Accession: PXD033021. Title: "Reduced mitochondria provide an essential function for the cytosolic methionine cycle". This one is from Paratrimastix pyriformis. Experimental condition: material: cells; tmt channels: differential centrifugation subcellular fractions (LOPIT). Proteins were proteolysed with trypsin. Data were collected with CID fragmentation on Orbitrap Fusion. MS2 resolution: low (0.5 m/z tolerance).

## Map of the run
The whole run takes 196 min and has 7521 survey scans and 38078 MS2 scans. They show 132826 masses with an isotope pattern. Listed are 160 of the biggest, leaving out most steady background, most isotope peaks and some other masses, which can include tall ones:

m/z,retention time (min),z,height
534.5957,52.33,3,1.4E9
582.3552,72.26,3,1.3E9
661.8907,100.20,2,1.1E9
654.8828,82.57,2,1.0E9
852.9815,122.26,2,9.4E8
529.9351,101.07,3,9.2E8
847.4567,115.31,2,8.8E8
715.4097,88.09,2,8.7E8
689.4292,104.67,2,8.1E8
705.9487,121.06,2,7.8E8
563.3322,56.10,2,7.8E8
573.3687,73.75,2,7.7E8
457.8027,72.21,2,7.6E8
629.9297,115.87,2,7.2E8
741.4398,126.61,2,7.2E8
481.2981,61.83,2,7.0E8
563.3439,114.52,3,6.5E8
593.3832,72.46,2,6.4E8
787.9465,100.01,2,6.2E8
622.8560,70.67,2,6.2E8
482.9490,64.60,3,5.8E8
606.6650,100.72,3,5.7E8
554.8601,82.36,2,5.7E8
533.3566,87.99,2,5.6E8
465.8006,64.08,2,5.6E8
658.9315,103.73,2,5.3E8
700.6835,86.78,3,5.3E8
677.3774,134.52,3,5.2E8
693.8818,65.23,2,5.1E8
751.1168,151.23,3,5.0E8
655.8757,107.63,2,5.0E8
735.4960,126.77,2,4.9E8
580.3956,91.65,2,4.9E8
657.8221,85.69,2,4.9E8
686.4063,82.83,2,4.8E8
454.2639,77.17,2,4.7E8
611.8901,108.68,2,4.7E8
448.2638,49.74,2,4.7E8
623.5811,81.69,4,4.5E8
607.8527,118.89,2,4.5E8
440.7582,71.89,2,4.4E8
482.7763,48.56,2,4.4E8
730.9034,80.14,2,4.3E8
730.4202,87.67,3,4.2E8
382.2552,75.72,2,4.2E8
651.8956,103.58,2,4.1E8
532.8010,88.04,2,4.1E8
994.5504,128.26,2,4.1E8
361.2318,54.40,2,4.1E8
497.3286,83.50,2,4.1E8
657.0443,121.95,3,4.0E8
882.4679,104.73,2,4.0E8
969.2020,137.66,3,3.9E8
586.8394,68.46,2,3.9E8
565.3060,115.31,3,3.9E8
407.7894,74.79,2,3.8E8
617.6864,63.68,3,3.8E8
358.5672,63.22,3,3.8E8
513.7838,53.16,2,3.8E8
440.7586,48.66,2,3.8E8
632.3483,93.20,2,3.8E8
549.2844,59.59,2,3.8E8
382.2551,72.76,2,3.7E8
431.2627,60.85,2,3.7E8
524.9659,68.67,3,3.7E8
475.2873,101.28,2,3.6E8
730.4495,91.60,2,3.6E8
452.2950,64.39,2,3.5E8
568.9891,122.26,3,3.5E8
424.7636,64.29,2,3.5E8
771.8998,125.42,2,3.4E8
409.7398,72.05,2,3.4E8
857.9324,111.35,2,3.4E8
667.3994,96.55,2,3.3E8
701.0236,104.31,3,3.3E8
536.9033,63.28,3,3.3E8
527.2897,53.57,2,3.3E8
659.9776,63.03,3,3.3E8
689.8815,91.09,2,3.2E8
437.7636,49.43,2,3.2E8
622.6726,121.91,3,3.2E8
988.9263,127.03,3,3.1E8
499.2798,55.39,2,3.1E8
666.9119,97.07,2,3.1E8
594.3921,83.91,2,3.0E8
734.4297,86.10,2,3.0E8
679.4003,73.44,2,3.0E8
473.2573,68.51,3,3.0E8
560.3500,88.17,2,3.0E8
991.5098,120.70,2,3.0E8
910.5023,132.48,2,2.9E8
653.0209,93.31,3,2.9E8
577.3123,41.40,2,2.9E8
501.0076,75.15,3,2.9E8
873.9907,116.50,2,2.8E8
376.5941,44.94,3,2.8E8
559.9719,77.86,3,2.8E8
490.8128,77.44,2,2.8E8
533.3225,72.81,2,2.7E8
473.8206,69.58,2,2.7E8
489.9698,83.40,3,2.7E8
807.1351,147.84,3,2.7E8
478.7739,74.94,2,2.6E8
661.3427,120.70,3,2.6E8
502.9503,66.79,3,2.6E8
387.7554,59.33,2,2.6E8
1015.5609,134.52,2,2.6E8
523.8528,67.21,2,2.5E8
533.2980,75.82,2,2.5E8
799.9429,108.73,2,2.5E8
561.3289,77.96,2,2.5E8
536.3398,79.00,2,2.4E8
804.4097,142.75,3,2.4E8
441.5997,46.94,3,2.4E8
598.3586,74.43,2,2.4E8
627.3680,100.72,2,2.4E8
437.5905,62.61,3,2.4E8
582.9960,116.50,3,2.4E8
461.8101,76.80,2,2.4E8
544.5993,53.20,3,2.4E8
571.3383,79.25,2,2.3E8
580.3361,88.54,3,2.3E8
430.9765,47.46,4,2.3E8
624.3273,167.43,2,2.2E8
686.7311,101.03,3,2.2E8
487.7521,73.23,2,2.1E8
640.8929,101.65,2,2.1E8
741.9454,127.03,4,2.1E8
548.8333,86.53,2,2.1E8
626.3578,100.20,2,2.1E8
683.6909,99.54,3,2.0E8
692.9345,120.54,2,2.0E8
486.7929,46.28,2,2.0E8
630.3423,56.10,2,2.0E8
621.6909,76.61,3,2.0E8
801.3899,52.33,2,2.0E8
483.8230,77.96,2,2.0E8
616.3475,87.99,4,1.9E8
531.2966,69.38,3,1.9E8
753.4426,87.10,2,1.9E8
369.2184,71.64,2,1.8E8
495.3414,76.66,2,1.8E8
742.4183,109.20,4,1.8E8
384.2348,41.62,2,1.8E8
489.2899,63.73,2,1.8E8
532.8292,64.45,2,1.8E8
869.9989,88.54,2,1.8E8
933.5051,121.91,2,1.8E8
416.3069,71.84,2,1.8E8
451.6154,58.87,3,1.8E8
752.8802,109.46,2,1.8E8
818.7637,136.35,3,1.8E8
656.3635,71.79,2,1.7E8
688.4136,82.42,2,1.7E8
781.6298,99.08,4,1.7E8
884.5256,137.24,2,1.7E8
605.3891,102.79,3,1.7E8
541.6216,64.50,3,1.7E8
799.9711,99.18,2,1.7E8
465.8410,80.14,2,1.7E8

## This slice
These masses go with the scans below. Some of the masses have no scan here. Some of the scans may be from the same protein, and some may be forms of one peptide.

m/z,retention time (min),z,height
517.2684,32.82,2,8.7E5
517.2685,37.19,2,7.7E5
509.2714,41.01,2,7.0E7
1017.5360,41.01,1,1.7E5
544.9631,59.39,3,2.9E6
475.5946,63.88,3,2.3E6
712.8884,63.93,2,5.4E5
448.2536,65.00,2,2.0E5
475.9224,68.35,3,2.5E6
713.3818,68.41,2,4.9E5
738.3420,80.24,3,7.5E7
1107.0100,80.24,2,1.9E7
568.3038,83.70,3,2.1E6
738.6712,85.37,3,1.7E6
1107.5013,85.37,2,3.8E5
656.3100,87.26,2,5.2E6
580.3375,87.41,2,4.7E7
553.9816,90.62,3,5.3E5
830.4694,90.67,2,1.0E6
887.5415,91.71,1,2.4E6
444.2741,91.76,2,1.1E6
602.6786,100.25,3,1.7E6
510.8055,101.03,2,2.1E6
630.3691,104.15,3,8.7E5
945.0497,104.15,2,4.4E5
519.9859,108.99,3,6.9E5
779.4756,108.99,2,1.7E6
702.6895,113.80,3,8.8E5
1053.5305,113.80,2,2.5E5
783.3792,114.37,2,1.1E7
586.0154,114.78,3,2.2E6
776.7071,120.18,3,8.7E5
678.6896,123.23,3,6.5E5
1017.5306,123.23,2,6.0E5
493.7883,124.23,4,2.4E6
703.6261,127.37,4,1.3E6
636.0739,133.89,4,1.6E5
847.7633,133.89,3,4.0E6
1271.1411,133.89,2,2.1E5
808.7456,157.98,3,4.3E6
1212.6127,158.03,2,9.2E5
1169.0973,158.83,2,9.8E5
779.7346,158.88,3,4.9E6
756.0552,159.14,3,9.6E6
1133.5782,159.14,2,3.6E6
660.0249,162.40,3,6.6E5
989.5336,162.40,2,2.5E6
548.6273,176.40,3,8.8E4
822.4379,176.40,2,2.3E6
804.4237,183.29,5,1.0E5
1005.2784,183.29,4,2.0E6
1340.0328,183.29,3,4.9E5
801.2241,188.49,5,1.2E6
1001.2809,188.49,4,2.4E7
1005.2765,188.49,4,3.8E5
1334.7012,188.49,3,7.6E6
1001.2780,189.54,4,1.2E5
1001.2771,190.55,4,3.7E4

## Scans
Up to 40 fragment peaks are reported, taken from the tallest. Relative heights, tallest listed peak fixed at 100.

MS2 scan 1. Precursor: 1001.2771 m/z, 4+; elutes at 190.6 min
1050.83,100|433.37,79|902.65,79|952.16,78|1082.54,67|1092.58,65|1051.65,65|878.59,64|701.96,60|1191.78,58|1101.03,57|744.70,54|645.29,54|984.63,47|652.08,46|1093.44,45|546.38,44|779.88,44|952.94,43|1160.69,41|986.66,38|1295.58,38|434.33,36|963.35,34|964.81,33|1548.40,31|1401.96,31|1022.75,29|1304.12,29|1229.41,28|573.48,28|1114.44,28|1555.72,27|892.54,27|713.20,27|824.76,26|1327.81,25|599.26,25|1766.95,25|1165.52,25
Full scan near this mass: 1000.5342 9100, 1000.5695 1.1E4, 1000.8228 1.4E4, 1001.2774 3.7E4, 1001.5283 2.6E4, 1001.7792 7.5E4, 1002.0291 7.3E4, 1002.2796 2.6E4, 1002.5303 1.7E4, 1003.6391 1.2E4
Fragment matches:
* 1050.83 = y18++
* 433.37 = y2
* 1092.58 = b8
* 645.29 = y4
* 1093.44 = b8 13C
* 546.38 = y3
* 963.35 = b7
* 964.81 = y7
* 1401.96 = b11
* 1304.12 = b23++
* 1555.72 = y28++
* 892.54 = b6
Top hit: [TMT6plex]-GILDYTAEPIVSSDIVGC[Carbamidomethyl]QASSIFDGLSTMVIGK[TMT6plex]
Certainty: 90%

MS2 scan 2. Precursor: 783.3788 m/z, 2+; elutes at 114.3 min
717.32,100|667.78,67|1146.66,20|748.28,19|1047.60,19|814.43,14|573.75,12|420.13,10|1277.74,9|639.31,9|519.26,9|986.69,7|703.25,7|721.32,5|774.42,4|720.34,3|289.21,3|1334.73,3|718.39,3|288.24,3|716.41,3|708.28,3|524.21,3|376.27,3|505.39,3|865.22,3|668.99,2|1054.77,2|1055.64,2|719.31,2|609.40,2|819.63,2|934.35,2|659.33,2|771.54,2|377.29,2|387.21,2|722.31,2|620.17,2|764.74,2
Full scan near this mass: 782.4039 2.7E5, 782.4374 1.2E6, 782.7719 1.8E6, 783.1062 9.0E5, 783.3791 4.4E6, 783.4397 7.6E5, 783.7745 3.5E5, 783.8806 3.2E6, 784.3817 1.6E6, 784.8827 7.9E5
Fragment matches:
* 1146.66 = b8
* 1047.60 = b7
* 420.13 = y4
* 1277.74 = b9
* 519.26 = y5
* 774.42 = prec-H2O++
* 289.21 = y3
* 1334.73 = b10
* 716.41 = y7-NH3
Top hit: [TMT6plex]-DVC[Carbamidomethyl]DNTIVMGVN
Certainty: 99%

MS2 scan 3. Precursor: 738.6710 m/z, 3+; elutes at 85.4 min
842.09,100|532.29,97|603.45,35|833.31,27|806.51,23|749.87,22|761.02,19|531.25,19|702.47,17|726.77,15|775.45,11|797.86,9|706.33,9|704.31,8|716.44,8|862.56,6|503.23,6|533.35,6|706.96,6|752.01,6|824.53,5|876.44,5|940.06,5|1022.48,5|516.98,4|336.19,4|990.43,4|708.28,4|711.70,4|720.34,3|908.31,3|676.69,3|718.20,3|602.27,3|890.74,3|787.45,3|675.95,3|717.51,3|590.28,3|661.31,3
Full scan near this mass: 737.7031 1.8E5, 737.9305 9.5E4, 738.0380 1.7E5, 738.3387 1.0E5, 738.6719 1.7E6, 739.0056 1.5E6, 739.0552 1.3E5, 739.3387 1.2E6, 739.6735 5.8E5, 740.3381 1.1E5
Fragment matches:
* 842.09 = b13++
* 532.29 = y4
* 603.45 = y5
* 806.51 = b12++
* 749.87 = b11++
* 775.45 = b5
* 704.31 = b4
* 716.44 = y6
* 862.56 = b6
* 503.23 = b2
* 533.35 = y4 13C
* 876.44 = y7
* 940.06 = b15++
* 1022.48 = b7
* 336.19 = y2
* 990.43 = y8
* 720.34 = y12++
* 717.51 = y6 13C
* 590.28 = b3
Top hit: [TMT6plex]-C[Carbamidomethyl]ISNASC[Carbamidomethyl]TTNC[Carbamidomethyl]LAPVC[Carbamidomethyl]R[Deamidated]
Certainty: 85%
Next best: other - 15%

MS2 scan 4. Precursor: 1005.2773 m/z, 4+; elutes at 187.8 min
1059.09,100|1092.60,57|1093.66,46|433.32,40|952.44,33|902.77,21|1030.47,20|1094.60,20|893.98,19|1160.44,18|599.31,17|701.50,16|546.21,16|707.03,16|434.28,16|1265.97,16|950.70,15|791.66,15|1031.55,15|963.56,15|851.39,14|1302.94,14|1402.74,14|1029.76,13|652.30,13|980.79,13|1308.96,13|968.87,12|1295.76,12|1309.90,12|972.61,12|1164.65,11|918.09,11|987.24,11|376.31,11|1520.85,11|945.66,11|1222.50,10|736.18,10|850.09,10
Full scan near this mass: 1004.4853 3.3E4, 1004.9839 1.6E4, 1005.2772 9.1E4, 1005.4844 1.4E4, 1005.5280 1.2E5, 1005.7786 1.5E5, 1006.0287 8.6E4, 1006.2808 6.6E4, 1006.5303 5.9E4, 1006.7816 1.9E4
Relative to scan 1, this peptide measures about 16.00 Da heavier. Shared peaks include that scan's b7, b8, y2 and y3.
Fragment matches:
* 1092.60 = b8
* 433.32 = y2
* 952.44 = b16++
* 1030.47 = y17++
* 1160.44 = b20++
* 546.21 = y3
* 707.03 = y11++
* 434.28 = y2 13C
* 1265.97 = y22++ or y10
* 791.66 = b5
* 963.56 = b7
* 980.79 = b17++ or y7
* 1164.65 = y20++
* 376.31 = y1
* 945.66 = b7-H2O
* 1222.50 = y21++
Top hit: [TMT6plex]-GILDYTAEPIVSSDIVGC[Carbamidomethyl]QASSIFDGLSTM[Oxidation]VIGK[TMT6plex]
Certainty: 99%

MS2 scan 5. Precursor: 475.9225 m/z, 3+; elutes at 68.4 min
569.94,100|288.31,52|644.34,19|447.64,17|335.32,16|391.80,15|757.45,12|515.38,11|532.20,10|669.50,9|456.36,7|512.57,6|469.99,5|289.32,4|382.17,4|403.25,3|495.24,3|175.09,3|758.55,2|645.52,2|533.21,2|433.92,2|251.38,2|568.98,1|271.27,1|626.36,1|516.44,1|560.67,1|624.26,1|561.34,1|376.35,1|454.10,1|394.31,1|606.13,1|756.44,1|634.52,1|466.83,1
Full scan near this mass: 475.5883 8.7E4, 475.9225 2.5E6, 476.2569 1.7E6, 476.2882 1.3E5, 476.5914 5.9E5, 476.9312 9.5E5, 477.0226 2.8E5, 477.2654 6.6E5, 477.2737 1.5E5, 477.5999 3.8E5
Fragment matches:
* 569.94 = b8++
* 288.31 = y2
* 644.34 = b4
* 335.32 = y5++
* 391.80 = y6++
* 757.45 = b5
* 515.38 = b3
* 532.20 = y4
* 669.50 = y5
* 456.36 = y7++
* 512.57 = b7++
* 469.99 = prec-H2O+++
* 382.17 = b2-H2O
* 403.25 = y3
* 175.09 = y1
* 758.55 = b5 13C
* 645.52 = b4 13C
* 533.21 = y4 13C
* 516.44 = b3 13C
Top hit: [TMT6plex]-VADQ[Deamidated]IHEDLR
Certainty: 98%

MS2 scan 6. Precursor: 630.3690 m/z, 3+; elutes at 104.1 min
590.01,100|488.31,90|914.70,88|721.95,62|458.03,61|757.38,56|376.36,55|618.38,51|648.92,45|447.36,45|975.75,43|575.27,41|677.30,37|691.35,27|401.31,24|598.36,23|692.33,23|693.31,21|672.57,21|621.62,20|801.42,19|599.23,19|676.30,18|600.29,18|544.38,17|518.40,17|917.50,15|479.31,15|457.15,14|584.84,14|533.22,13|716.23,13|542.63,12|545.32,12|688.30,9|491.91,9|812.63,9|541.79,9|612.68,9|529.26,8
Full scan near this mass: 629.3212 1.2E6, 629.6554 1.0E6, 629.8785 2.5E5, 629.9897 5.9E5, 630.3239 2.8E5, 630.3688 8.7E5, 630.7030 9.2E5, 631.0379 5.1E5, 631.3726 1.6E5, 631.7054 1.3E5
Fragment matches:
* 488.31 = y8++
* 914.70 = b7
* 721.95 = b13++
* 458.03 = b7++
* 757.38 = b14++
* 376.36 = y1
* 648.92 = b11-H2O++
* 447.36 = y2
* 975.75 = y8
* 575.27 = y4
* 598.36 = b10-H2O++
* 801.42 = b6
* 676.30 = y5
* 518.40 = y3
* 688.30 = b5
Top hit: [TMT6plex]-AAAMNIIPTTTGAAK[TMT6plex]
Certainty: 99%

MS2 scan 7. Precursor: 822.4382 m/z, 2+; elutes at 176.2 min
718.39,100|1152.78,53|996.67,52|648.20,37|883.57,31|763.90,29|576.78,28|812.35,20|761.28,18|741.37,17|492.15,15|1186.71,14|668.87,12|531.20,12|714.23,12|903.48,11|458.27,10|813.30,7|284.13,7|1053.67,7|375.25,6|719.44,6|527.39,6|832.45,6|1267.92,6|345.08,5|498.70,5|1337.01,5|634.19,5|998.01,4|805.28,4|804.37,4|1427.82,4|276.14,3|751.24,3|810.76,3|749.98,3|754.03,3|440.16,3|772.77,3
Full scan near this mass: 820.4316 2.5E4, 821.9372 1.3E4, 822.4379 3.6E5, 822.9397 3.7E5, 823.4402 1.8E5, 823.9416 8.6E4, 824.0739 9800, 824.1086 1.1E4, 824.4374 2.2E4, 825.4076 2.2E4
Fragment matches:
* 1152.78 = b9
* 996.67 = b7
* 648.20 = y6
* 883.57 = b6
* 812.35 = b5
* 761.28 = y7
* 741.37 = b4
* 492.15 = y4
* 1186.71 = y11
* 903.48 = y9
* 458.27 = b2
* 813.30 = b5 13C
* 1053.67 = b8
* 527.39 = a3
* 832.45 = y8
* 1267.92 = b10
* 345.08 = b1
* 1427.82 = b11
* 440.16 = b2-H2O
Top hit: [TMT6plex]-DLPWAALGVDC[Carbamidomethyl]VV
Certainty: 99%

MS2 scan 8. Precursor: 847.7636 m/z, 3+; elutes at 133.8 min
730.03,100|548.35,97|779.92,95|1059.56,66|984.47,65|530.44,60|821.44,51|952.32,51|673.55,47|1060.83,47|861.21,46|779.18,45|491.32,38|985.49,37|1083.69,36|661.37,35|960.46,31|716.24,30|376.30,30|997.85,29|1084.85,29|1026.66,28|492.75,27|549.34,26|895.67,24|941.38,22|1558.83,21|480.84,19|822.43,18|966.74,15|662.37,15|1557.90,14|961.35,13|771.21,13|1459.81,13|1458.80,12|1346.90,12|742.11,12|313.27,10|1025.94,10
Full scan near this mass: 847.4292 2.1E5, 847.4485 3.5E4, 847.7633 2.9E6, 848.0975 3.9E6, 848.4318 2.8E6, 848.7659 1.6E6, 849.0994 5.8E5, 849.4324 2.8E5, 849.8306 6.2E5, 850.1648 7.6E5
Fragment matches:
* 730.03 = b12++
* 548.35 = y3
* 1059.56 = b8
* 984.47 = y6
* 821.44 = y5
* 673.55 = b11++
* 861.21 = b14++
* 779.18 = b13++
* 491.32 = y2
* 985.49 = y6 13C
* 1083.69 = b18++ or y7
* 661.37 = y4
* 960.46 = b7
* 716.24 = b5
* 376.30 = y1
* 997.85 = b16++
* 492.75 = y6++
* 549.34 = y3 13C
* 941.38 = b15++
* 480.84 = b7++
* 822.43 = y5 13C
* 662.37 = y4 13C
* 1557.90 = b13
* 961.35 = b7 13C
* 1459.81 = b12 13C
* 1458.80 = b12
* 742.11 = y11++
* 1025.94 = b17++
Top hit: [TMT6plex]-EADGNMLVGNDIVYC[Carbamidomethyl]LGDK[TMT6plex]
Certainty: 99%

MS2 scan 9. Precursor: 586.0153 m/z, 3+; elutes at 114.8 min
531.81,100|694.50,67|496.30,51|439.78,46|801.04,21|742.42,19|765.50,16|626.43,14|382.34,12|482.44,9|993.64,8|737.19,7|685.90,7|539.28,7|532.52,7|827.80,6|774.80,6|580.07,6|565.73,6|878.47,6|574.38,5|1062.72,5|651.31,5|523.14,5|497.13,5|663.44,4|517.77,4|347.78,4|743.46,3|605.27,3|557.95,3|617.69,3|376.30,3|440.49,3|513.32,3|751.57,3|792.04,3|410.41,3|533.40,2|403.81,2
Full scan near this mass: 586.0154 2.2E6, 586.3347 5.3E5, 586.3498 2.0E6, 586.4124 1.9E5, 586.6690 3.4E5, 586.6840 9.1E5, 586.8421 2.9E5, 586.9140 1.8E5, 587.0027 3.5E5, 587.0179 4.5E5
Fragment matches:
* 531.81 = b8++
* 694.50 = y7
* 496.30 = b7++
* 439.78 = y9++ or b6++
* 801.04 = b14++
* 742.42 = b13-H2O++
* 765.50 = y8
* 626.43 = b4
* 382.34 = b5++
* 993.64 = y10
* 1062.72 = b8
* 347.78 = y7++
* 513.32 = b3
* 751.57 = b13++
Top hit: [TMT6plex]-IVAIHDLAPAASLVH
Certainty: 99%

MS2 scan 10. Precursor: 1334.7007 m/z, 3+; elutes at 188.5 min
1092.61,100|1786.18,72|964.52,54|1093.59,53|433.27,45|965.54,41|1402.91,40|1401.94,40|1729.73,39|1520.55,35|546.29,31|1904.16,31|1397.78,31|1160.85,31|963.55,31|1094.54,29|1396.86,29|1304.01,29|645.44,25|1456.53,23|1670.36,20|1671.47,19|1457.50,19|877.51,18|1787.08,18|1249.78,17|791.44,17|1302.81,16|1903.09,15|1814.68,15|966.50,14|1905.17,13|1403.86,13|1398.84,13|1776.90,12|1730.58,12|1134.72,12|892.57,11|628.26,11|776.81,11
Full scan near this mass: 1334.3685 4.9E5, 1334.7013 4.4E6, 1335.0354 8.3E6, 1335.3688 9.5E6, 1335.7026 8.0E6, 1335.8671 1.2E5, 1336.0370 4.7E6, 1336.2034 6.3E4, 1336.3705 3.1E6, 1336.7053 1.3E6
The same neutral mass as scan 1, at another charge, but 2 min earlier. Shared peaks include scan 1's b7, b8, b11, b23++, y2, y3, y4 and y7.
Fragment matches:
* 1092.61 = b8
* 964.52 = y7
* 1093.59 = b8 13C
* 433.27 = y2
* 965.54 = y7 13C
* 1402.91 = b11 13C
* 1401.94 = b11
* 1520.55 = y27++
* 546.29 = y3
* 1397.78 = y11 13C
* 963.55 = b7
* 1396.86 = y11
* 1304.01 = b23++
* 645.44 = y4
* 1670.36 = b30-H2O++
* 877.51 = y6
* 1249.78 = y10
* 791.44 = b5
* 1302.81 = b10
* 1903.09 = b16
* 1134.72 = y9
* 892.57 = b6
* 628.26 = b4
Top hit: [TMT6plex]-GILDYTAEPIVSSDIVGC[Carbamidomethyl]QASSIFDGLSTMVIGK[TMT6plex]
Certainty: 99%

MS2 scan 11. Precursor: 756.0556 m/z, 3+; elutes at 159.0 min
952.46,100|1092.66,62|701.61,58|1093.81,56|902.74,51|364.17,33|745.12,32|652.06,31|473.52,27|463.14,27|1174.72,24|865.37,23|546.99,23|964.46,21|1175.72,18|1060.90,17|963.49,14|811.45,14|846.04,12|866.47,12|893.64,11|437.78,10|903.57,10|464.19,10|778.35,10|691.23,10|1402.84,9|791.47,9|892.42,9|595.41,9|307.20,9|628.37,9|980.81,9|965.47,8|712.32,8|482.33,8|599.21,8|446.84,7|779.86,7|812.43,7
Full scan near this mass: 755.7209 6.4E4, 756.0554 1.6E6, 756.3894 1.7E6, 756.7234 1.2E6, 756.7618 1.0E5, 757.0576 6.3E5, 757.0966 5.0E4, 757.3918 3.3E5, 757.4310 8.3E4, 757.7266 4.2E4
Against scan 1, the neutral mass is about 1735.93 Da lighter. Shared peaks include scan 1's b6, b7 and b8.
Fragment matches:
* 952.46 = b16++
* 1092.66 = b8
* 701.61 = b11++
* 902.74 = b15++
* 364.17 = y3
* 745.12 = b12++
* 652.06 = b10++
* 463.14 = y4
* 1174.72 = y11
* 865.37 = y8
* 546.99 = b8++
* 964.46 = y9
* 1175.72 = y11 13C
* 1060.90 = b18++
* 963.49 = b7
* 846.04 = b14++
* 866.47 = y8 13C
* 893.64 = b15-H2O++
* 464.19 = y4 13C
* 778.35 = y7
* 691.23 = y6
* 791.47 = b5
* 892.42 = b6
* 595.41 = b9++
* 307.20 = y2
* 628.37 = b4
* 980.81 = b17++
* 965.47 = y9 13C
* 482.33 = b7++
* 446.84 = b6++
Top hit: [TMT6plex]-GILDYTAEPIVSSDIVGC[Carbamidomethyl]Q
Certainty: 99%

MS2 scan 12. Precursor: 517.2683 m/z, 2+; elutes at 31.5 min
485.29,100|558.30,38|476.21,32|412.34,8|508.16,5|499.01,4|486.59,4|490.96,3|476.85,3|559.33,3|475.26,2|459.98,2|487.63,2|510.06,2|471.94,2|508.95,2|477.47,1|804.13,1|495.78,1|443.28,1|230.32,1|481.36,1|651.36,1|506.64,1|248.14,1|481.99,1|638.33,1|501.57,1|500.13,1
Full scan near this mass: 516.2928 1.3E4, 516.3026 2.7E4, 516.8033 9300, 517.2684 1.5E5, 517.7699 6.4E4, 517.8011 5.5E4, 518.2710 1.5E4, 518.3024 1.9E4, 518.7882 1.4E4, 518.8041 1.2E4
Fragment matches:
* 558.30 = b4
* 476.21 = y4
* 508.16 = prec-H2O++
* 559.33 = b4 13C
Top hit: [TMT6plex]-AAADGPM[Oxidation]R
Certainty: 75%
Next best: other - 25%

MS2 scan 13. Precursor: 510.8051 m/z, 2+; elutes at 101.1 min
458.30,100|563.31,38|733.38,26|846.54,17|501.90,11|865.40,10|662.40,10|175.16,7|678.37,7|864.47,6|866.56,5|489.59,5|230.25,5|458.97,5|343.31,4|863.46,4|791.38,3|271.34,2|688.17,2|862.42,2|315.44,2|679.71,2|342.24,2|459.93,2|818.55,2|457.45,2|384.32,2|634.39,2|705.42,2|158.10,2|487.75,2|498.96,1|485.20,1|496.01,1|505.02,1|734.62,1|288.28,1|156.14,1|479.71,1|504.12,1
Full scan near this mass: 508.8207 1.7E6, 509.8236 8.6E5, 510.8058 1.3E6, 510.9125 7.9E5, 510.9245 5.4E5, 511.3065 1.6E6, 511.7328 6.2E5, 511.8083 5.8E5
Fragment matches:
* 458.30 = b2
* 563.31 = y5
* 733.38 = b5
* 846.54 = b6
* 501.90 = prec-H2O++
* 662.40 = b4
* 175.16 = y1
* 678.37 = y6
* 343.31 = b1
* 271.34 = y2-NH3
* 342.24 = y3-NH3
Top hit: [TMT6plex]-LDGFALR
Certainty: 98%

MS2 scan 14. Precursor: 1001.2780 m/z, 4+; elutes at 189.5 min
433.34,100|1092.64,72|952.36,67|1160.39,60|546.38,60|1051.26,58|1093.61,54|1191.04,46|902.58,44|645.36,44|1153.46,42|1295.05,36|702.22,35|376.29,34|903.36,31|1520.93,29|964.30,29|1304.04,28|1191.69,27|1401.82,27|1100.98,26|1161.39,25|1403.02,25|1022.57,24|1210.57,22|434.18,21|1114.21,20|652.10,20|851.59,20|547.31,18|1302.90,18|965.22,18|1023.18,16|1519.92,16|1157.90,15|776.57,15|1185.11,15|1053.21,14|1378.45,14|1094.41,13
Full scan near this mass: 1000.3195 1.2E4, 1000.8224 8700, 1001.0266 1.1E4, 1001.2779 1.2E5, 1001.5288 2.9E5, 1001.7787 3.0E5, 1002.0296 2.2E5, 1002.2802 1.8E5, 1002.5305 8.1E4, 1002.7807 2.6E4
The same neutral mass as scan 10, in a different charge state. Recurring here: scan 10's b8, b11, b23++, y2, y3 and y4.
Fragment matches:
* 433.34 = y2
* 1092.64 = b8
* 1160.39 = b20++
* 546.38 = y3
* 1093.61 = b8 13C
* 902.58 = b15++
* 645.36 = y4
* 376.29 = y1
* 1304.04 = b23++
* 1401.82 = b11
* 434.18 = y2 13C
* 652.10 = b10++
* 547.31 = y3 13C
* 1519.92 = b27++
* 776.57 = y5
Top hit: [TMT6plex]-GILDYTAEPIVSSDIVGC[Carbamidomethyl]QASSIFDGLSTMVIGK[TMT6plex]
Certainty: 90%

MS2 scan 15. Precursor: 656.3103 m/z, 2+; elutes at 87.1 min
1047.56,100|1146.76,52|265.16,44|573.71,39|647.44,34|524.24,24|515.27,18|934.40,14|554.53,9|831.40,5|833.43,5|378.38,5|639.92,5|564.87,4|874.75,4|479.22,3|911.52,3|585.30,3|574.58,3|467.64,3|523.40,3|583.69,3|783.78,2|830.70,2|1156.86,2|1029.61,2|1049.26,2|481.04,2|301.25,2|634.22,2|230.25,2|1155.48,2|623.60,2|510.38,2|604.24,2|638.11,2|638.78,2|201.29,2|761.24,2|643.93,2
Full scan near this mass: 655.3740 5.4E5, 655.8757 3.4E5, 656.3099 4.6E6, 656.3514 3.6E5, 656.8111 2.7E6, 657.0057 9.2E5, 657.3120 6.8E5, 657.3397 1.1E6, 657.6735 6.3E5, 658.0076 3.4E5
Against scan 2, this peptide measures about 254.14 Da lighter. The peaks in common include scan 2's b7 and b8. Moved by the same mass: that scan's y5 to 265.16 (y2 here).
Fragment matches:
* 1047.56 = b7
* 1146.76 = b8
* 265.16 = y2
* 647.44 = prec-H2O++
* 934.40 = b6
* 833.43 = b5
* 378.38 = y3
* 479.22 = y4
* 1029.61 = b7-H2O
Top hit: [TMT6plex]-DVC[Carbamidomethyl]DNTIVM[Oxidation]
Certainty: 99%

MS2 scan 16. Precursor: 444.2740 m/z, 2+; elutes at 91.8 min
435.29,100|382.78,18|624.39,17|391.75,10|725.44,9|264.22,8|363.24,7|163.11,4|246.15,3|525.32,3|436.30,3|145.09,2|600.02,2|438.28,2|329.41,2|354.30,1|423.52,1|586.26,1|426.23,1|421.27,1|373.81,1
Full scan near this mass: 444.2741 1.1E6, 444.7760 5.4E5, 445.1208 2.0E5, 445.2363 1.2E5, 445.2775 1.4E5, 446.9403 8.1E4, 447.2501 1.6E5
Fragment matches:
* 435.29 = prec-H2O++
* 624.39 = b4
* 725.44 = b5
* 264.22 = y3
* 363.24 = y4
* 163.11 = y2
* 246.15 = y3-H2O
* 525.32 = b3
Top hit: [TMT6plex]-VPVVTGS
Certainty: 99%

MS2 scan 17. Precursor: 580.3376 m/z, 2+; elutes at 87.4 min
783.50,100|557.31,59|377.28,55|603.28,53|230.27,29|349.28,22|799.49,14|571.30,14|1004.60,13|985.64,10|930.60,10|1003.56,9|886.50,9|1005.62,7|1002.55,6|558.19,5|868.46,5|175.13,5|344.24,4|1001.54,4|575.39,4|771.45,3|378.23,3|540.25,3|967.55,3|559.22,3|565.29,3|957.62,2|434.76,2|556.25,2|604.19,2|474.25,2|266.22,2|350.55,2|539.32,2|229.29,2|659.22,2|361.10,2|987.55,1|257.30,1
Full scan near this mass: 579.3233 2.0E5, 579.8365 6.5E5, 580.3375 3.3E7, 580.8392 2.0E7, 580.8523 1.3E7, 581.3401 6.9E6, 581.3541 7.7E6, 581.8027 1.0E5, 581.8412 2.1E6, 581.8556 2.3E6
Fragment matches:
* 783.50 = y7
* 557.31 = y5
* 377.28 = b1
* 603.28 = b3
* 349.28 = a1
* 799.49 = b5
* 571.30 = prec-H2O++
* 985.64 = b7
* 886.50 = b6
* 558.19 = y5 13C
* 868.46 = b6-H2O
* 175.13 = y1
* 344.24 = y3-NH3
* 575.39 = a3
* 771.45 = a5
* 378.23 = b1 13C
* 540.25 = y5-NH3
* 967.55 = b7-H2O
* 957.62 = a7
* 604.19 = b3 13C
* 539.32 = y5-H2O
Top hit: [TMT6plex]-FPEPVSVR
Certainty: 99%

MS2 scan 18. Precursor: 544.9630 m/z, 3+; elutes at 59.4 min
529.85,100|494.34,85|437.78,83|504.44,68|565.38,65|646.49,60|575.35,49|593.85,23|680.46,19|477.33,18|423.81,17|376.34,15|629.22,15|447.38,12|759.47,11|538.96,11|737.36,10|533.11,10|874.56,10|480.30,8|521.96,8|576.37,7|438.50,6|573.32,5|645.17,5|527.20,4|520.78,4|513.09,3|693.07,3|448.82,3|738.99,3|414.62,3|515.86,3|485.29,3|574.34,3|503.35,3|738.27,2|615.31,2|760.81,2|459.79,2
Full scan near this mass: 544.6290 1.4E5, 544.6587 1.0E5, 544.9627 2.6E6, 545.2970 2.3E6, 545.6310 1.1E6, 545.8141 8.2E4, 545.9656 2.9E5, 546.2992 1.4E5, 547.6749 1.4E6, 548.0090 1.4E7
Fragment matches:
* 529.85 = b8++
* 494.34 = b7++
* 437.78 = b6++
* 504.44 = y3
* 565.38 = b3 or b9++
* 646.49 = y5
* 575.35 = y4
* 593.85 = b10++
* 680.46 = b4
* 477.33 = y8++
* 376.34 = y1
* 629.22 = b11++
* 447.38 = y2
* 759.47 = y6
* 737.36 = b5
* 874.56 = b6
* 576.37 = y4 13C
* 520.78 = b8-H2O++
* 448.82 = y7++
* 485.29 = b7-H2O++
* 738.27 = b5 13C
Top hit: [TMT6plex]-DGYDGHLAAGAK[TMT6plex]
Certainty: 99%

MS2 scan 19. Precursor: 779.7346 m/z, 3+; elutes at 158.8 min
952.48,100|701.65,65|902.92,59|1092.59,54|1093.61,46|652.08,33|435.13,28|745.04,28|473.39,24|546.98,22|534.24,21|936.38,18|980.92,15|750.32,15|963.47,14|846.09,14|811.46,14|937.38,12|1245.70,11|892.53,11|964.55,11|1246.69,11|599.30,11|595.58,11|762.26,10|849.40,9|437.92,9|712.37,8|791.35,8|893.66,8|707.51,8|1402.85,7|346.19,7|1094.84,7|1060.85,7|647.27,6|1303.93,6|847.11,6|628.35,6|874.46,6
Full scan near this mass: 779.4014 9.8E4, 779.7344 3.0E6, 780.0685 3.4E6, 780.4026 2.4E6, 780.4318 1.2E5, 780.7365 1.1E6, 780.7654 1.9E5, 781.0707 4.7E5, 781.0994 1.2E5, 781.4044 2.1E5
Against scan 11, the neutral mass is about 71.04 Da heavier. Recurring here: that scan's b10++, b11++, b12++, b14++, b15++, b16++, b17++ and b18++. Moved by the same mass: scan 11's y3 to 435.13 (y4 here), y4 to 534.24 (y5 here), y6 to 762.26 (y7 here), y7 to 849.40 (y8 here), y8 to 936.38 (y9 here).
Fragment matches:
* 952.48 = b16++
* 701.65 = b11++
* 902.92 = b15++
* 1092.59 = b8
* 1093.61 = b8 13C
* 652.08 = b10++
* 435.13 = y4
* 745.04 = b12++
* 546.98 = b8++
* 534.24 = y5
* 936.38 = y9
* 980.92 = b17++
* 963.47 = b7
* 846.09 = b14++
* 937.38 = y9 13C
* 1245.70 = y12
* 892.53 = b6
* 964.55 = b7 13C
* 1246.69 = y12 13C
* 762.26 = y7
* 849.40 = y8
* 791.35 = b5
* 1060.85 = b18++
* 647.27 = y6
* 628.35 = b4
* 874.46 = b6-H2O
Top hit: [TMT6plex]-GILDYTAEPIVSSDIVGC[Carbamidomethyl]QA
Certainty: 99%

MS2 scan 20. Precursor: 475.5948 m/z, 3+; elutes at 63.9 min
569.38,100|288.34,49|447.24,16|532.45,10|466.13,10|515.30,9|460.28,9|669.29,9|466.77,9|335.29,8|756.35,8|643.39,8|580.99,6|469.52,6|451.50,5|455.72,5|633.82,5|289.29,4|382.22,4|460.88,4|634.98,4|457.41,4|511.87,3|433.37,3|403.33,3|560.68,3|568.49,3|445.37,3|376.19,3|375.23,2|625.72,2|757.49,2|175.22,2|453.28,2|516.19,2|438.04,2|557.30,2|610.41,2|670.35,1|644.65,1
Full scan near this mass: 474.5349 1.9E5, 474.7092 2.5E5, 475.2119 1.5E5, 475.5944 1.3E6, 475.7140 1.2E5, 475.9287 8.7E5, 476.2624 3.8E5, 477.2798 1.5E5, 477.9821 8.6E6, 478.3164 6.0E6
Relative to scan 5, the neutral mass is about 0.98 Da lighter. The peaks in common include scan 5's b3, y1, y2, y3, y4, y5 and y5++.
Fragment matches:
* 569.38 = b8++
* 288.34 = y2
* 532.45 = y4
* 515.30 = b3
* 669.29 = y5
* 335.29 = y5++
* 756.35 = b5
* 643.39 = b4
* 455.72 = y7++
* 382.22 = b2-H2O
* 511.87 = b7++
* 403.33 = y3
* 757.49 = b5 13C
* 175.22 = y1
* 516.19 = b3 13C
* 670.35 = y5 13C
Top hit: [TMT6plex]-VADQIHEDLR
Certainty: 99%

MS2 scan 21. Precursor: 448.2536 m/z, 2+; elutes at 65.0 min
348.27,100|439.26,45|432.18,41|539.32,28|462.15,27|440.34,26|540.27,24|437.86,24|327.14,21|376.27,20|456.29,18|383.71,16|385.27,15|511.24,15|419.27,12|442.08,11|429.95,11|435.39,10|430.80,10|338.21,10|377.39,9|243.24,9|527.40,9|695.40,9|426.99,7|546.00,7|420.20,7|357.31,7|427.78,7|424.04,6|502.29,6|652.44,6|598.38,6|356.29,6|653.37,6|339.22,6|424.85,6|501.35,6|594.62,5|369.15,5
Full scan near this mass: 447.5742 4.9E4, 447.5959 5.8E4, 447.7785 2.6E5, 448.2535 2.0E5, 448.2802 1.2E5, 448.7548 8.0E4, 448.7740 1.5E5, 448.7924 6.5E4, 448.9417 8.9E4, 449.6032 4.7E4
Fragment matches:
* 348.27 = y7++
* 439.26 = prec-H2O++
* 456.29 = y4
* 383.71 = y8++
* 385.27 = y3
* 511.24 = b6
* 527.40 = y5
* 695.40 = y7
* 598.38 = y6
* 369.15 = b4
Top hit: [Acetyl]-SAPAAAPIR
Certainty: 99%

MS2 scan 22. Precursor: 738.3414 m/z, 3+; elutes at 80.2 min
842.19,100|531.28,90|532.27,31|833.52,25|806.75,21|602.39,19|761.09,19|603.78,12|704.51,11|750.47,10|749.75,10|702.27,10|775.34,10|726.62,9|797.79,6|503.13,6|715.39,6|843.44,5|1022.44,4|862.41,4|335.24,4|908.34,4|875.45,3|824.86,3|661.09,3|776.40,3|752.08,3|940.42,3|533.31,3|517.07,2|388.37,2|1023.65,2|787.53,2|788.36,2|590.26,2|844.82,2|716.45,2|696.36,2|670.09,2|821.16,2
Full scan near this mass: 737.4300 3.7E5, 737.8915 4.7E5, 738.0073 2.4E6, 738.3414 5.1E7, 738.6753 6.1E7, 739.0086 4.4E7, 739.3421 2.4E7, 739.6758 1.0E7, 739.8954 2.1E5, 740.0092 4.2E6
Relative to scan 3, the neutral mass is about 0.99 Da lighter. Recurring here: scan 3's b4, b5, b6, b7, b11++, b12++ and b13++.
Fragment matches:
* 842.19 = b13++
* 531.28 = y4
* 532.27 = y4 13C
* 806.75 = b12++
* 602.39 = y5
* 603.78 = b9-H2O++
* 704.51 = b4
* 749.75 = b11++
* 775.34 = b5
* 715.39 = y6
* 1022.44 = b7
* 862.41 = b6
* 335.24 = y2
* 875.45 = y7
* 776.40 = b5 13C
* 716.45 = y6 13C
Top hit: [TMT6plex]-C[Carbamidomethyl]ISNASC[Carbamidomethyl]TTNC[Carbamidomethyl]LAPVC[Carbamidomethyl]R
Certainty: 99%

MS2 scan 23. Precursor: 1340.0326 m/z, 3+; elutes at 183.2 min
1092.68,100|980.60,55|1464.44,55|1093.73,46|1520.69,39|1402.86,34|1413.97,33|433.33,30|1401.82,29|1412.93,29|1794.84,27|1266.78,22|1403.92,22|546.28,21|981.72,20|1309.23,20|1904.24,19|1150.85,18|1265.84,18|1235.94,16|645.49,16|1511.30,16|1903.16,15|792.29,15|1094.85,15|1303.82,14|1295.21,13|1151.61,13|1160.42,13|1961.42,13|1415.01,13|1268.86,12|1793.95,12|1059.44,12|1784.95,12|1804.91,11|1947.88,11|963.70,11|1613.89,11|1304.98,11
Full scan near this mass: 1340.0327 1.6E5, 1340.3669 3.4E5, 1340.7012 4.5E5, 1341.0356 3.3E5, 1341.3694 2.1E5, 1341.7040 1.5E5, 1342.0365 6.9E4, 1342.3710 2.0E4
The same neutral mass as scan 4, at another charge, but 5 min earlier. Shared peaks include that scan's b7, b8, b20++, y2 and y3.
Fragment matches:
* 1092.68 = b8
* 980.60 = y7
* 433.33 = y2
* 1401.82 = b11
* 1412.93 = y11
* 546.28 = y3
* 981.72 = y7 13C
* 1309.23 = y23++
* 1904.24 = b16 13C
* 1150.85 = y9
* 1265.84 = y10 or y22++
* 645.49 = y4
* 1903.16 = b16
* 1303.82 = b23++
* 1160.42 = b20++
* 963.70 = b7
* 1613.89 = b29++
Top hit: [TMT6plex]-GILDYTAEPIVSSDIVGC[Carbamidomethyl]QASSIFDGLSTM[Oxidation]VIGK[TMT6plex]
Certainty: 90%

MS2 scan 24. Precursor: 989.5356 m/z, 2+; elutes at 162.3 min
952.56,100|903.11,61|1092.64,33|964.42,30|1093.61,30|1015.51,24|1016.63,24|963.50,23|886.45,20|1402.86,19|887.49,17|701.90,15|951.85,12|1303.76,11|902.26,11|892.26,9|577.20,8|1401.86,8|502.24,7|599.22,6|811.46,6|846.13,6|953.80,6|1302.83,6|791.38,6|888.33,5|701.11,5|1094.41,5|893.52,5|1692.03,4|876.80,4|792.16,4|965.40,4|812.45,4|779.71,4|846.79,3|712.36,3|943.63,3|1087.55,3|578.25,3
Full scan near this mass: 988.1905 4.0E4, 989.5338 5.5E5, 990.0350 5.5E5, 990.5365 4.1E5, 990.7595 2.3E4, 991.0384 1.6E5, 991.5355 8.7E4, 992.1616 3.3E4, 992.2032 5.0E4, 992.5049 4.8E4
Relative to scan 11, the neutral mass is about 288.09 Da lighter. Recurring here: scan 11's b5, b6, b7 and b8. Moved by the same mass: that scan's y8 to 577.20 (y6 here), y11 to 886.45 (y9 here).
Fragment matches:
* 1092.64 = b8
* 1015.51 = y10
* 963.50 = b7
* 886.45 = y9
* 892.26 = b6
* 577.20 = y6
* 1401.86 = b11
* 1302.83 = b10
* 791.38 = b5
* 1692.03 = y16
* 578.25 = y6 13C
Top hit: [TMT6plex]-GILDYTAEPIVSSDIVG
Certainty: 90%

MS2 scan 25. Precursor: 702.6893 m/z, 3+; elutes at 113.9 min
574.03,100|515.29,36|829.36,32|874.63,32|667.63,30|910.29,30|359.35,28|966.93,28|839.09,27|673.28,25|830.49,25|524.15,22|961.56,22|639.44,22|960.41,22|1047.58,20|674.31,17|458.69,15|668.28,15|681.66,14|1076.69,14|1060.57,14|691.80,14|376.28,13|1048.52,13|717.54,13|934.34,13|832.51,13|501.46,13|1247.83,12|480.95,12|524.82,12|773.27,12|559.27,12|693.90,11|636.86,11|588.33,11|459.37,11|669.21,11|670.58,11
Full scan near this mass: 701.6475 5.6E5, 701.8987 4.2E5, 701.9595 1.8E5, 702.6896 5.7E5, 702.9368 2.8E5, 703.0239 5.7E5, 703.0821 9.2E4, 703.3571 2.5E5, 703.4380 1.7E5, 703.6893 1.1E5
Fragment matches:
* 574.03 = b8++
* 829.36 = y8
* 874.63 = b14++
* 667.63 = b10++
* 966.93 = b16++
* 839.09 = b13++
* 673.28 = y6
* 639.44 = b9++
* 960.41 = y9
* 717.54 = b11++
* 934.34 = b6
* 480.95 = y9++
* 559.27 = y5
Top hit: [TMT6plex]-DVC[Carbamidomethyl]DNTIVMGVNEAALR
Certainty: 99%

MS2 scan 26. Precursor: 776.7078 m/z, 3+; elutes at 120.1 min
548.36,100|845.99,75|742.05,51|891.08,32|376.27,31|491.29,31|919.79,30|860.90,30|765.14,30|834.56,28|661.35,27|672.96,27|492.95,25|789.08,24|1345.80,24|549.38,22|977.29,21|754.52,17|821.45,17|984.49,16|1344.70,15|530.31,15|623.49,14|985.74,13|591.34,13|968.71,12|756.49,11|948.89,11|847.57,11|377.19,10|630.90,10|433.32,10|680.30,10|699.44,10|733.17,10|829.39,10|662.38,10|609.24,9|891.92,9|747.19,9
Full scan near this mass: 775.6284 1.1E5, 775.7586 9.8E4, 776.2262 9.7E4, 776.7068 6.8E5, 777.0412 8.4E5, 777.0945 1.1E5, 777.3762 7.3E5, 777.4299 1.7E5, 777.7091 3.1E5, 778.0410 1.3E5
Relative to scan 8, the neutral mass is about 213.17 Da lighter. The peaks in common include that scan's y1, y2, y3, y4, y5, y6, y6++ and y11++. Shifted by that mass, divided by the ion's charge: scan 8's b7 to 747.19, b12++ to 623.49, b13 to 1344.70, b13++ to 672.96, b14++ to 754.52.
Fragment matches:
* 548.36 = y3
* 742.05 = y11++
* 891.08 = b16++
* 376.27 = y1
* 491.29 = y2
* 919.79 = b17++
* 834.56 = b15++
* 661.35 = y4
* 672.96 = b13++
* 492.95 = y6++
* 549.38 = y3 13C
* 977.29 = b18++
* 754.52 = b14++
* 821.45 = y5
* 984.49 = y6
* 1344.70 = b13
* 530.31 = y3-H2O
* 623.49 = b12++
* 377.19 = y1 13C
* 829.39 = b8-NH3
* 662.38 = y4 13C
* 747.19 = b7
Top hit: EADGNM[Oxidation]LVGNDIVYC[Carbamidomethyl]LGDK[TMT6plex]
Certainty: 99%

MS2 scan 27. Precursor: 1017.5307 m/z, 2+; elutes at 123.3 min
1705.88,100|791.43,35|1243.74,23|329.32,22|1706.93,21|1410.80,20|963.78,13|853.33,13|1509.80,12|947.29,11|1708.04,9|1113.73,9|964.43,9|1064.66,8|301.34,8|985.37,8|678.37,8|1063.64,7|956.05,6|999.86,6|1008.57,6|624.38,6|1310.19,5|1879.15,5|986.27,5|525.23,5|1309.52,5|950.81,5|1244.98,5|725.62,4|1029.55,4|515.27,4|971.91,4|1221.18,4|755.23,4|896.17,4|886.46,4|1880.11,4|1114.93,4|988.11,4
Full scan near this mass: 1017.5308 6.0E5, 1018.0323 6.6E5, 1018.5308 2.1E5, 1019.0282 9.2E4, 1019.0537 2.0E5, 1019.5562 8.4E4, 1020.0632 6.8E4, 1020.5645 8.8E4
Compared with scan 16, this peptide measures about 1146.51 Da heavier. Shared peaks include scan 16's b4 and b5. Moved by the same mass: scan 16's y2 to 1309.52 (y11 here), y3 to 1410.80 (y12 here), y4 to 1509.80 (y13 here).
Fragment matches:
* 1705.88 = y15
* 791.43 = y6
* 1243.74 = b10
* 329.32 = b1
* 1706.93 = y15 13C
* 1410.80 = y12
* 853.33 = y15++
* 1509.80 = y13
* 301.34 = a1
* 678.37 = y5
* 1008.57 = prec-H2O++
* 624.38 = b4
* 1309.52 = y11
* 725.62 = b5
* 1029.55 = b8
Top hit: [TMT6plex]-VPVVTGSC[Carbamidomethyl]VDLTWESR
Certainty: 90%

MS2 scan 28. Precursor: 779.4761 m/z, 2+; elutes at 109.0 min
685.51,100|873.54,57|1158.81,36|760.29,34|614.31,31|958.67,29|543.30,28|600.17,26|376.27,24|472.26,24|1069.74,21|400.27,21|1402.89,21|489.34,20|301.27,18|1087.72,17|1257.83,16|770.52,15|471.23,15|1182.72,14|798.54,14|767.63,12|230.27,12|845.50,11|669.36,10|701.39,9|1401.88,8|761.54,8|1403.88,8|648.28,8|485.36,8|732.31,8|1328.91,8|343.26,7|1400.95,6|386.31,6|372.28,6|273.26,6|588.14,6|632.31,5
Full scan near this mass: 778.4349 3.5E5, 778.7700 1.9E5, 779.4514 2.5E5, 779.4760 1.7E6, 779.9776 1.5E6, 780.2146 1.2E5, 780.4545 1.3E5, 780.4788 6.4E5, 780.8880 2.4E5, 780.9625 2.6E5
Fragment matches:
* 685.51 = y4
* 873.54 = b6
* 1158.81 = y8
* 760.29 = b5
* 958.67 = y6
* 600.17 = b4
* 376.27 = y1
* 472.26 = y2-NH3
* 1069.74 = b8 or y7-H2O
* 400.27 = b2
* 489.34 = y2
* 301.27 = b1
* 1087.72 = y7
* 1257.83 = y9
* 770.52 = prec-H2O++
* 471.23 = b3
* 1182.72 = b9
* 798.54 = y5
* 845.50 = a6
* 732.31 = a5
* 372.28 = a2
* 273.26 = a1
Top hit: [TMT6plex]-AVAEC[Carbamidomethyl]LPVLK[TMT6plex]
Certainty: 99%

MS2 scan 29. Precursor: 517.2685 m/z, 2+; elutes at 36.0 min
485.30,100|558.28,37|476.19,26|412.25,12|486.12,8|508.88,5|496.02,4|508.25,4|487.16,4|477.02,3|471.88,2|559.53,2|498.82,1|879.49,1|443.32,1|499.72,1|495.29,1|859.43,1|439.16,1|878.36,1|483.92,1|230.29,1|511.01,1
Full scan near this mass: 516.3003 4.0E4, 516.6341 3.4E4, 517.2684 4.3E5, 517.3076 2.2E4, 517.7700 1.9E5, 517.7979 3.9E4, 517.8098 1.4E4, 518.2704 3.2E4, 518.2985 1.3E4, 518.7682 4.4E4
Fragment matches:
* 558.28 = b4
* 476.19 = y4
* 508.25 = prec-H2O++
* 477.02 = y4 13C
* 859.43 = b7
Top hit: [TMT6plex]-AAADGPM[Oxidation]R
Certainty: 90%

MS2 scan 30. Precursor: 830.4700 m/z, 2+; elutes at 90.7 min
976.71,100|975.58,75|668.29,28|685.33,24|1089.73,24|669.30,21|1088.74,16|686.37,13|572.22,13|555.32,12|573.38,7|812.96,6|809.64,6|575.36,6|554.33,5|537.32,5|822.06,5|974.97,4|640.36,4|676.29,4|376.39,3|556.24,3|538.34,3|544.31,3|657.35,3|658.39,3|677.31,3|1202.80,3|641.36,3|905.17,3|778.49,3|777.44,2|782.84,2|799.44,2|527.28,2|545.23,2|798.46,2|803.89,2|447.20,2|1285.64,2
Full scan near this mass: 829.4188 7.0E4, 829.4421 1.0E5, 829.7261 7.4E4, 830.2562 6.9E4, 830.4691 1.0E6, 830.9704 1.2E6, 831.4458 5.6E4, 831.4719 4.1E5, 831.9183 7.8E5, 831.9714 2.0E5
Relative to scan 6, this peptide measures about 229.16 Da lighter. Recurring here: that scan's y1, y2, y4, y5 and y8. Shifted by that mass: that scan's b6 to 572.22, b7 to 685.33.
Fragment matches:
* 975.58 = y8
* 668.29 = b7-NH3
* 685.33 = b7
* 1088.74 = y9
* 686.37 = b7 13C
* 572.22 = b6
* 555.32 = b6-NH3
* 575.36 = y4
* 554.33 = b6-H2O
* 676.29 = y5
* 376.39 = y1
* 556.24 = b6-NH3 13C
* 544.31 = a6
* 657.35 = a7
* 777.44 = y6
* 447.20 = y2
Top hit: AAAMNIIPTTTGAAK[TMT6plex]
Certainty: 99%

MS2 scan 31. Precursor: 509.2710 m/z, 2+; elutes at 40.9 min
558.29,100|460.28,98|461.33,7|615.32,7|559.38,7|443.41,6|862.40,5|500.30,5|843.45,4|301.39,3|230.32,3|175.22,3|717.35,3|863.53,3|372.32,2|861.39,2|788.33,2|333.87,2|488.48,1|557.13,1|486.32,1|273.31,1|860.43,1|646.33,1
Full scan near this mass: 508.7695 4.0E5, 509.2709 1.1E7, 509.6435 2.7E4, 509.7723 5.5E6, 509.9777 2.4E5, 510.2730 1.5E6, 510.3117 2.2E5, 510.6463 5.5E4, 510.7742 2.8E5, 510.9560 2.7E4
Compared with scan 29, the neutral mass is about 16.00 Da lighter. The peaks in common include scan 29's b4. Moved by the same mass: scan 29's b7 to 843.45, y4 to 460.28.
Fragment matches:
* 558.29 = b4
* 460.28 = y4
* 461.33 = y4 13C
* 615.32 = b5
* 559.38 = b4 13C
* 443.41 = b3
* 500.30 = prec-H2O++
* 843.45 = b7
* 301.39 = b1
* 175.22 = y1
* 717.35 = y7
* 372.32 = b2
Top hit: [TMT6plex]-AAADGPMR
Certainty: 99%

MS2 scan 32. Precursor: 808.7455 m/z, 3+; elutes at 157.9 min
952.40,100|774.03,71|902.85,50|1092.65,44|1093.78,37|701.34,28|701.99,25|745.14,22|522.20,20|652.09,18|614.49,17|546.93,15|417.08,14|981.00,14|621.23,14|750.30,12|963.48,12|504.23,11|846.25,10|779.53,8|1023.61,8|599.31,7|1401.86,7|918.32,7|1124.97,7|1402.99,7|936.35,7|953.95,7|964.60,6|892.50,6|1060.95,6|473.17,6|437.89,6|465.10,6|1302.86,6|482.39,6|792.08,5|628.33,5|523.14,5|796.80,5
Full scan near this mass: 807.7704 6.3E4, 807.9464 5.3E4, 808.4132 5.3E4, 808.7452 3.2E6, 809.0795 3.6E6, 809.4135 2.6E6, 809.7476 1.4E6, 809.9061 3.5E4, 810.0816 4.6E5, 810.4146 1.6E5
Compared with scan 19, this peptide measures about 87.03 Da heavier. The peaks in common include scan 19's b8++, b10++, b11++, b12++, b14++, b15++, b16++ and b17++. Moved by the same mass: scan 19's y4 to 522.20 (y5 here), y5 to 621.23 (y6 here), y8 to 936.35 (y9 here), y9 to 1023.61 (y10 here).
Fragment matches:
* 952.40 = b16++
* 902.85 = b15++
* 1092.65 = b8
* 1093.78 = b8 13C
* 701.34 = b11++
* 745.14 = b12++
* 522.20 = y5
* 652.09 = b10++
* 546.93 = b8++
* 981.00 = b17++
* 621.23 = y6
* 963.48 = b7
* 504.23 = y5-H2O
* 846.25 = b14++
* 779.53 = b13-H2O++
* 1023.61 = y10
* 1401.86 = b11
* 918.32 = y9-H2O
* 1402.99 = b11 13C
* 936.35 = y9
* 964.60 = b7 13C
* 892.50 = b6
* 465.10 = y4
* 1302.86 = b10
* 628.33 = b4
* 523.14 = y5 13C
Top hit: [TMT6plex]-GILDYTAEPIVSSDIVGC[Carbamidomethyl]QAS
Certainty: 99%

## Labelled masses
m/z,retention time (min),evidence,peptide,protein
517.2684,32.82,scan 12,[TMT6plex]-AAADGPM[Oxidation]R (uncertain),"GAPDH3, if the peptide is right"
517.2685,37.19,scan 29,[TMT6plex]-AAADGPM[Oxidation]R,GAPDH3
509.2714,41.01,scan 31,[TMT6plex]-AAADGPMR,GAPDH3
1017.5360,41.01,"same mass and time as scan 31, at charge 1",[TMT6plex]-AAADGPMR,GAPDH3
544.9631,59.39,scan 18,[TMT6plex]-DGYDGHLAAGAK[TMT6plex],GAPDH3
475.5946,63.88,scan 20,[TMT6plex]-VADQIHEDLR,GAPDH3
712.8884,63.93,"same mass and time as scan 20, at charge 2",[TMT6plex]-VADQIHEDLR,GAPDH3
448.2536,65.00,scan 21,[Acetyl]-SAPAAAPIR,GAPDH3
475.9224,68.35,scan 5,[TMT6plex]-VADQ[Deamidated]IHEDLR,GAPDH3
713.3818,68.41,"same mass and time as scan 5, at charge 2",[TMT6plex]-VADQ[Deamidated]IHEDLR,GAPDH3
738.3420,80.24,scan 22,[TMT6plex]-C[Carbamidomethyl]ISNASC[Carbamidomethyl]TTNC[Carbamidomethyl]LAPVC[Carbamidomethyl]R,GAPDH3
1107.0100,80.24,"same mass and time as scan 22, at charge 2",[TMT6plex]-C[Carbamidomethyl]ISNASC[Carbamidomethyl]TTNC[Carbamidomethyl]LAPVC[Carbamidomethyl]R,GAPDH3
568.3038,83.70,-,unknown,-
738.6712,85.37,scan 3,[TMT6plex]-C[Carbamidomethyl]ISNASC[Carbamidomethyl]TTNC[Carbamidomethyl]LAPVC[Carbamidomethyl]R[Deamidated],GAPDH3
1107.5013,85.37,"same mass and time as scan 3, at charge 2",[TMT6plex]-C[Carbamidomethyl]ISNASC[Carbamidomethyl]TTNC[Carbamidomethyl]LAPVC[Carbamidomethyl]R[Deamidated],GAPDH3
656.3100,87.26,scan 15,[TMT6plex]-DVC[Carbamidomethyl]DNTIVM[Oxidation],GAPDH3
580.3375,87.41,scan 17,[TMT6plex]-FPEPVSVR,GAPDH3
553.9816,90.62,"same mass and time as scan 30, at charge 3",AAAMNIIPTTTGAAK[TMT6plex],GAPDH3
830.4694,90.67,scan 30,AAAMNIIPTTTGAAK[TMT6plex],GAPDH3
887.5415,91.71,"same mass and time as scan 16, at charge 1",[TMT6plex]-VPVVTGS,GAPDH3
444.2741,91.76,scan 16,[TMT6plex]-VPVVTGS,GAPDH3
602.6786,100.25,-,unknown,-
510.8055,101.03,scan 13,[TMT6plex]-LDGFALR,GAPDH3
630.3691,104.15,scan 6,[TMT6plex]-AAAMNIIPTTTGAAK[TMT6plex],GAPDH3
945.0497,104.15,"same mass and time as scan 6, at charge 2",[TMT6plex]-AAAMNIIPTTTGAAK[TMT6plex],GAPDH3
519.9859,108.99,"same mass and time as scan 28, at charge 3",[TMT6plex]-AVAEC[Carbamidomethyl]LPVLK[TMT6plex],GAPDH3
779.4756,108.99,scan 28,[TMT6plex]-AVAEC[Carbamidomethyl]LPVLK[TMT6plex],GAPDH3
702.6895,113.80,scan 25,[TMT6plex]-DVC[Carbamidomethyl]DNTIVMGVNEAALR,GAPDH3
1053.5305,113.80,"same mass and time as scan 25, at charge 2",[TMT6plex]-DVC[Carbamidomethyl]DNTIVMGVNEAALR,GAPDH3
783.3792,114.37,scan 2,[TMT6plex]-DVC[Carbamidomethyl]DNTIVMGVN,GAPDH3
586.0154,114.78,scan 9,[TMT6plex]-IVAIHDLAPAASLVH,GAPDH3
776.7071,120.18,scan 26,EADGNM[Oxidation]LVGNDIVYC[Carbamidomethyl]LGDK[TMT6plex],GAPDH3
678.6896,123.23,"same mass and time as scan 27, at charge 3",[TMT6plex]-VPVVTGSC[Carbamidomethyl]VDLTWESR,GAPDH3
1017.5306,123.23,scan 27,[TMT6plex]-VPVVTGSC[Carbamidomethyl]VDLTWESR,GAPDH3
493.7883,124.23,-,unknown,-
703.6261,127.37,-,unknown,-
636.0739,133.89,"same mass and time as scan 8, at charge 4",[TMT6plex]-EADGNMLVGNDIVYC[Carbamidomethyl]LGDK[TMT6plex],GAPDH3
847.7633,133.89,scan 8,[TMT6plex]-EADGNMLVGNDIVYC[Carbamidomethyl]LGDK[TMT6plex],GAPDH3
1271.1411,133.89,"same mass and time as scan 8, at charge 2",[TMT6plex]-EADGNMLVGNDIVYC[Carbamidomethyl]LGDK[TMT6plex],GAPDH3
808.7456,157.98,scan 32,[TMT6plex]-GILDYTAEPIVSSDIVGC[Carbamidomethyl]QAS,GAPDH3
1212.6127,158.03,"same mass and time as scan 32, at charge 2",[TMT6plex]-GILDYTAEPIVSSDIVGC[Carbamidomethyl]QAS,GAPDH3
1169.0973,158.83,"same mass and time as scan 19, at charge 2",[TMT6plex]-GILDYTAEPIVSSDIVGC[Carbamidomethyl]QA,GAPDH3
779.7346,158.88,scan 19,[TMT6plex]-GILDYTAEPIVSSDIVGC[Carbamidomethyl]QA,GAPDH3
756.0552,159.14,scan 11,[TMT6plex]-GILDYTAEPIVSSDIVGC[Carbamidomethyl]Q,GAPDH3
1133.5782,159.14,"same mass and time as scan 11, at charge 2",[TMT6plex]-GILDYTAEPIVSSDIVGC[Carbamidomethyl]Q,GAPDH3
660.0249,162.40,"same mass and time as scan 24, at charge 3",[TMT6plex]-GILDYTAEPIVSSDIVG,GAPDH3
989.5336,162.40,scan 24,[TMT6plex]-GILDYTAEPIVSSDIVG,GAPDH3
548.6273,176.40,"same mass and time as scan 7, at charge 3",[TMT6plex]-DLPWAALGVDC[Carbamidomethyl]VV,GAPDH3
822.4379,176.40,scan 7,[TMT6plex]-DLPWAALGVDC[Carbamidomethyl]VV,GAPDH3
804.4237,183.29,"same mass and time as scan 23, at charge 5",[TMT6plex]-GILDYTAEPIVSSDIVGC[Carbamidomethyl]QASSIFDGLSTM[Oxidation]VIGK[TMT6plex],GAPDH3
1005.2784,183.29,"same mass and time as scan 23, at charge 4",[TMT6plex]-GILDYTAEPIVSSDIVGC[Carbamidomethyl]QASSIFDGLSTM[Oxidation]VIGK[TMT6plex],GAPDH3
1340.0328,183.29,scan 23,[TMT6plex]-GILDYTAEPIVSSDIVGC[Carbamidomethyl]QASSIFDGLSTM[Oxidation]VIGK[TMT6plex],GAPDH3
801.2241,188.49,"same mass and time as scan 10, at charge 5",[TMT6plex]-GILDYTAEPIVSSDIVGC[Carbamidomethyl]QASSIFDGLSTMVIGK[TMT6plex],GAPDH3
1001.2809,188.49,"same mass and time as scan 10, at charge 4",[TMT6plex]-GILDYTAEPIVSSDIVGC[Carbamidomethyl]QASSIFDGLSTMVIGK[TMT6plex],GAPDH3
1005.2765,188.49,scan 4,[TMT6plex]-GILDYTAEPIVSSDIVGC[Carbamidomethyl]QASSIFDGLSTM[Oxidation]VIGK[TMT6plex],GAPDH3
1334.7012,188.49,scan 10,[TMT6plex]-GILDYTAEPIVSSDIVGC[Carbamidomethyl]QASSIFDGLSTMVIGK[TMT6plex],GAPDH3
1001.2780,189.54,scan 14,[TMT6plex]-GILDYTAEPIVSSDIVGC[Carbamidomethyl]QASSIFDGLSTMVIGK[TMT6plex],GAPDH3
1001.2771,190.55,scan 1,[TMT6plex]-GILDYTAEPIVSSDIVGC[Carbamidomethyl]QASSIFDGLSTMVIGK[TMT6plex],GAPDH3

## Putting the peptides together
- Scans 1, 2, 3, 4, 5, 6, 7, 8, 9, 10, 11, 13, 14, 15, 16, 17, 18, 19, 20, 21, 22, 23, 24, 25, 26, 27, 28, 29, 30, 31 and 32: 22 peptides of Glyceraldehyde-3-phosphate dehydrogenase (GAPDH3, A0SNX1). These scans cover residues 2-10, 36-50, 61-87, 92-104, 119-130, 140-156, 161-177, 202-211, 215-239, 242-264 and 278-319 of its 351 residues. Scan 12 may belong here too.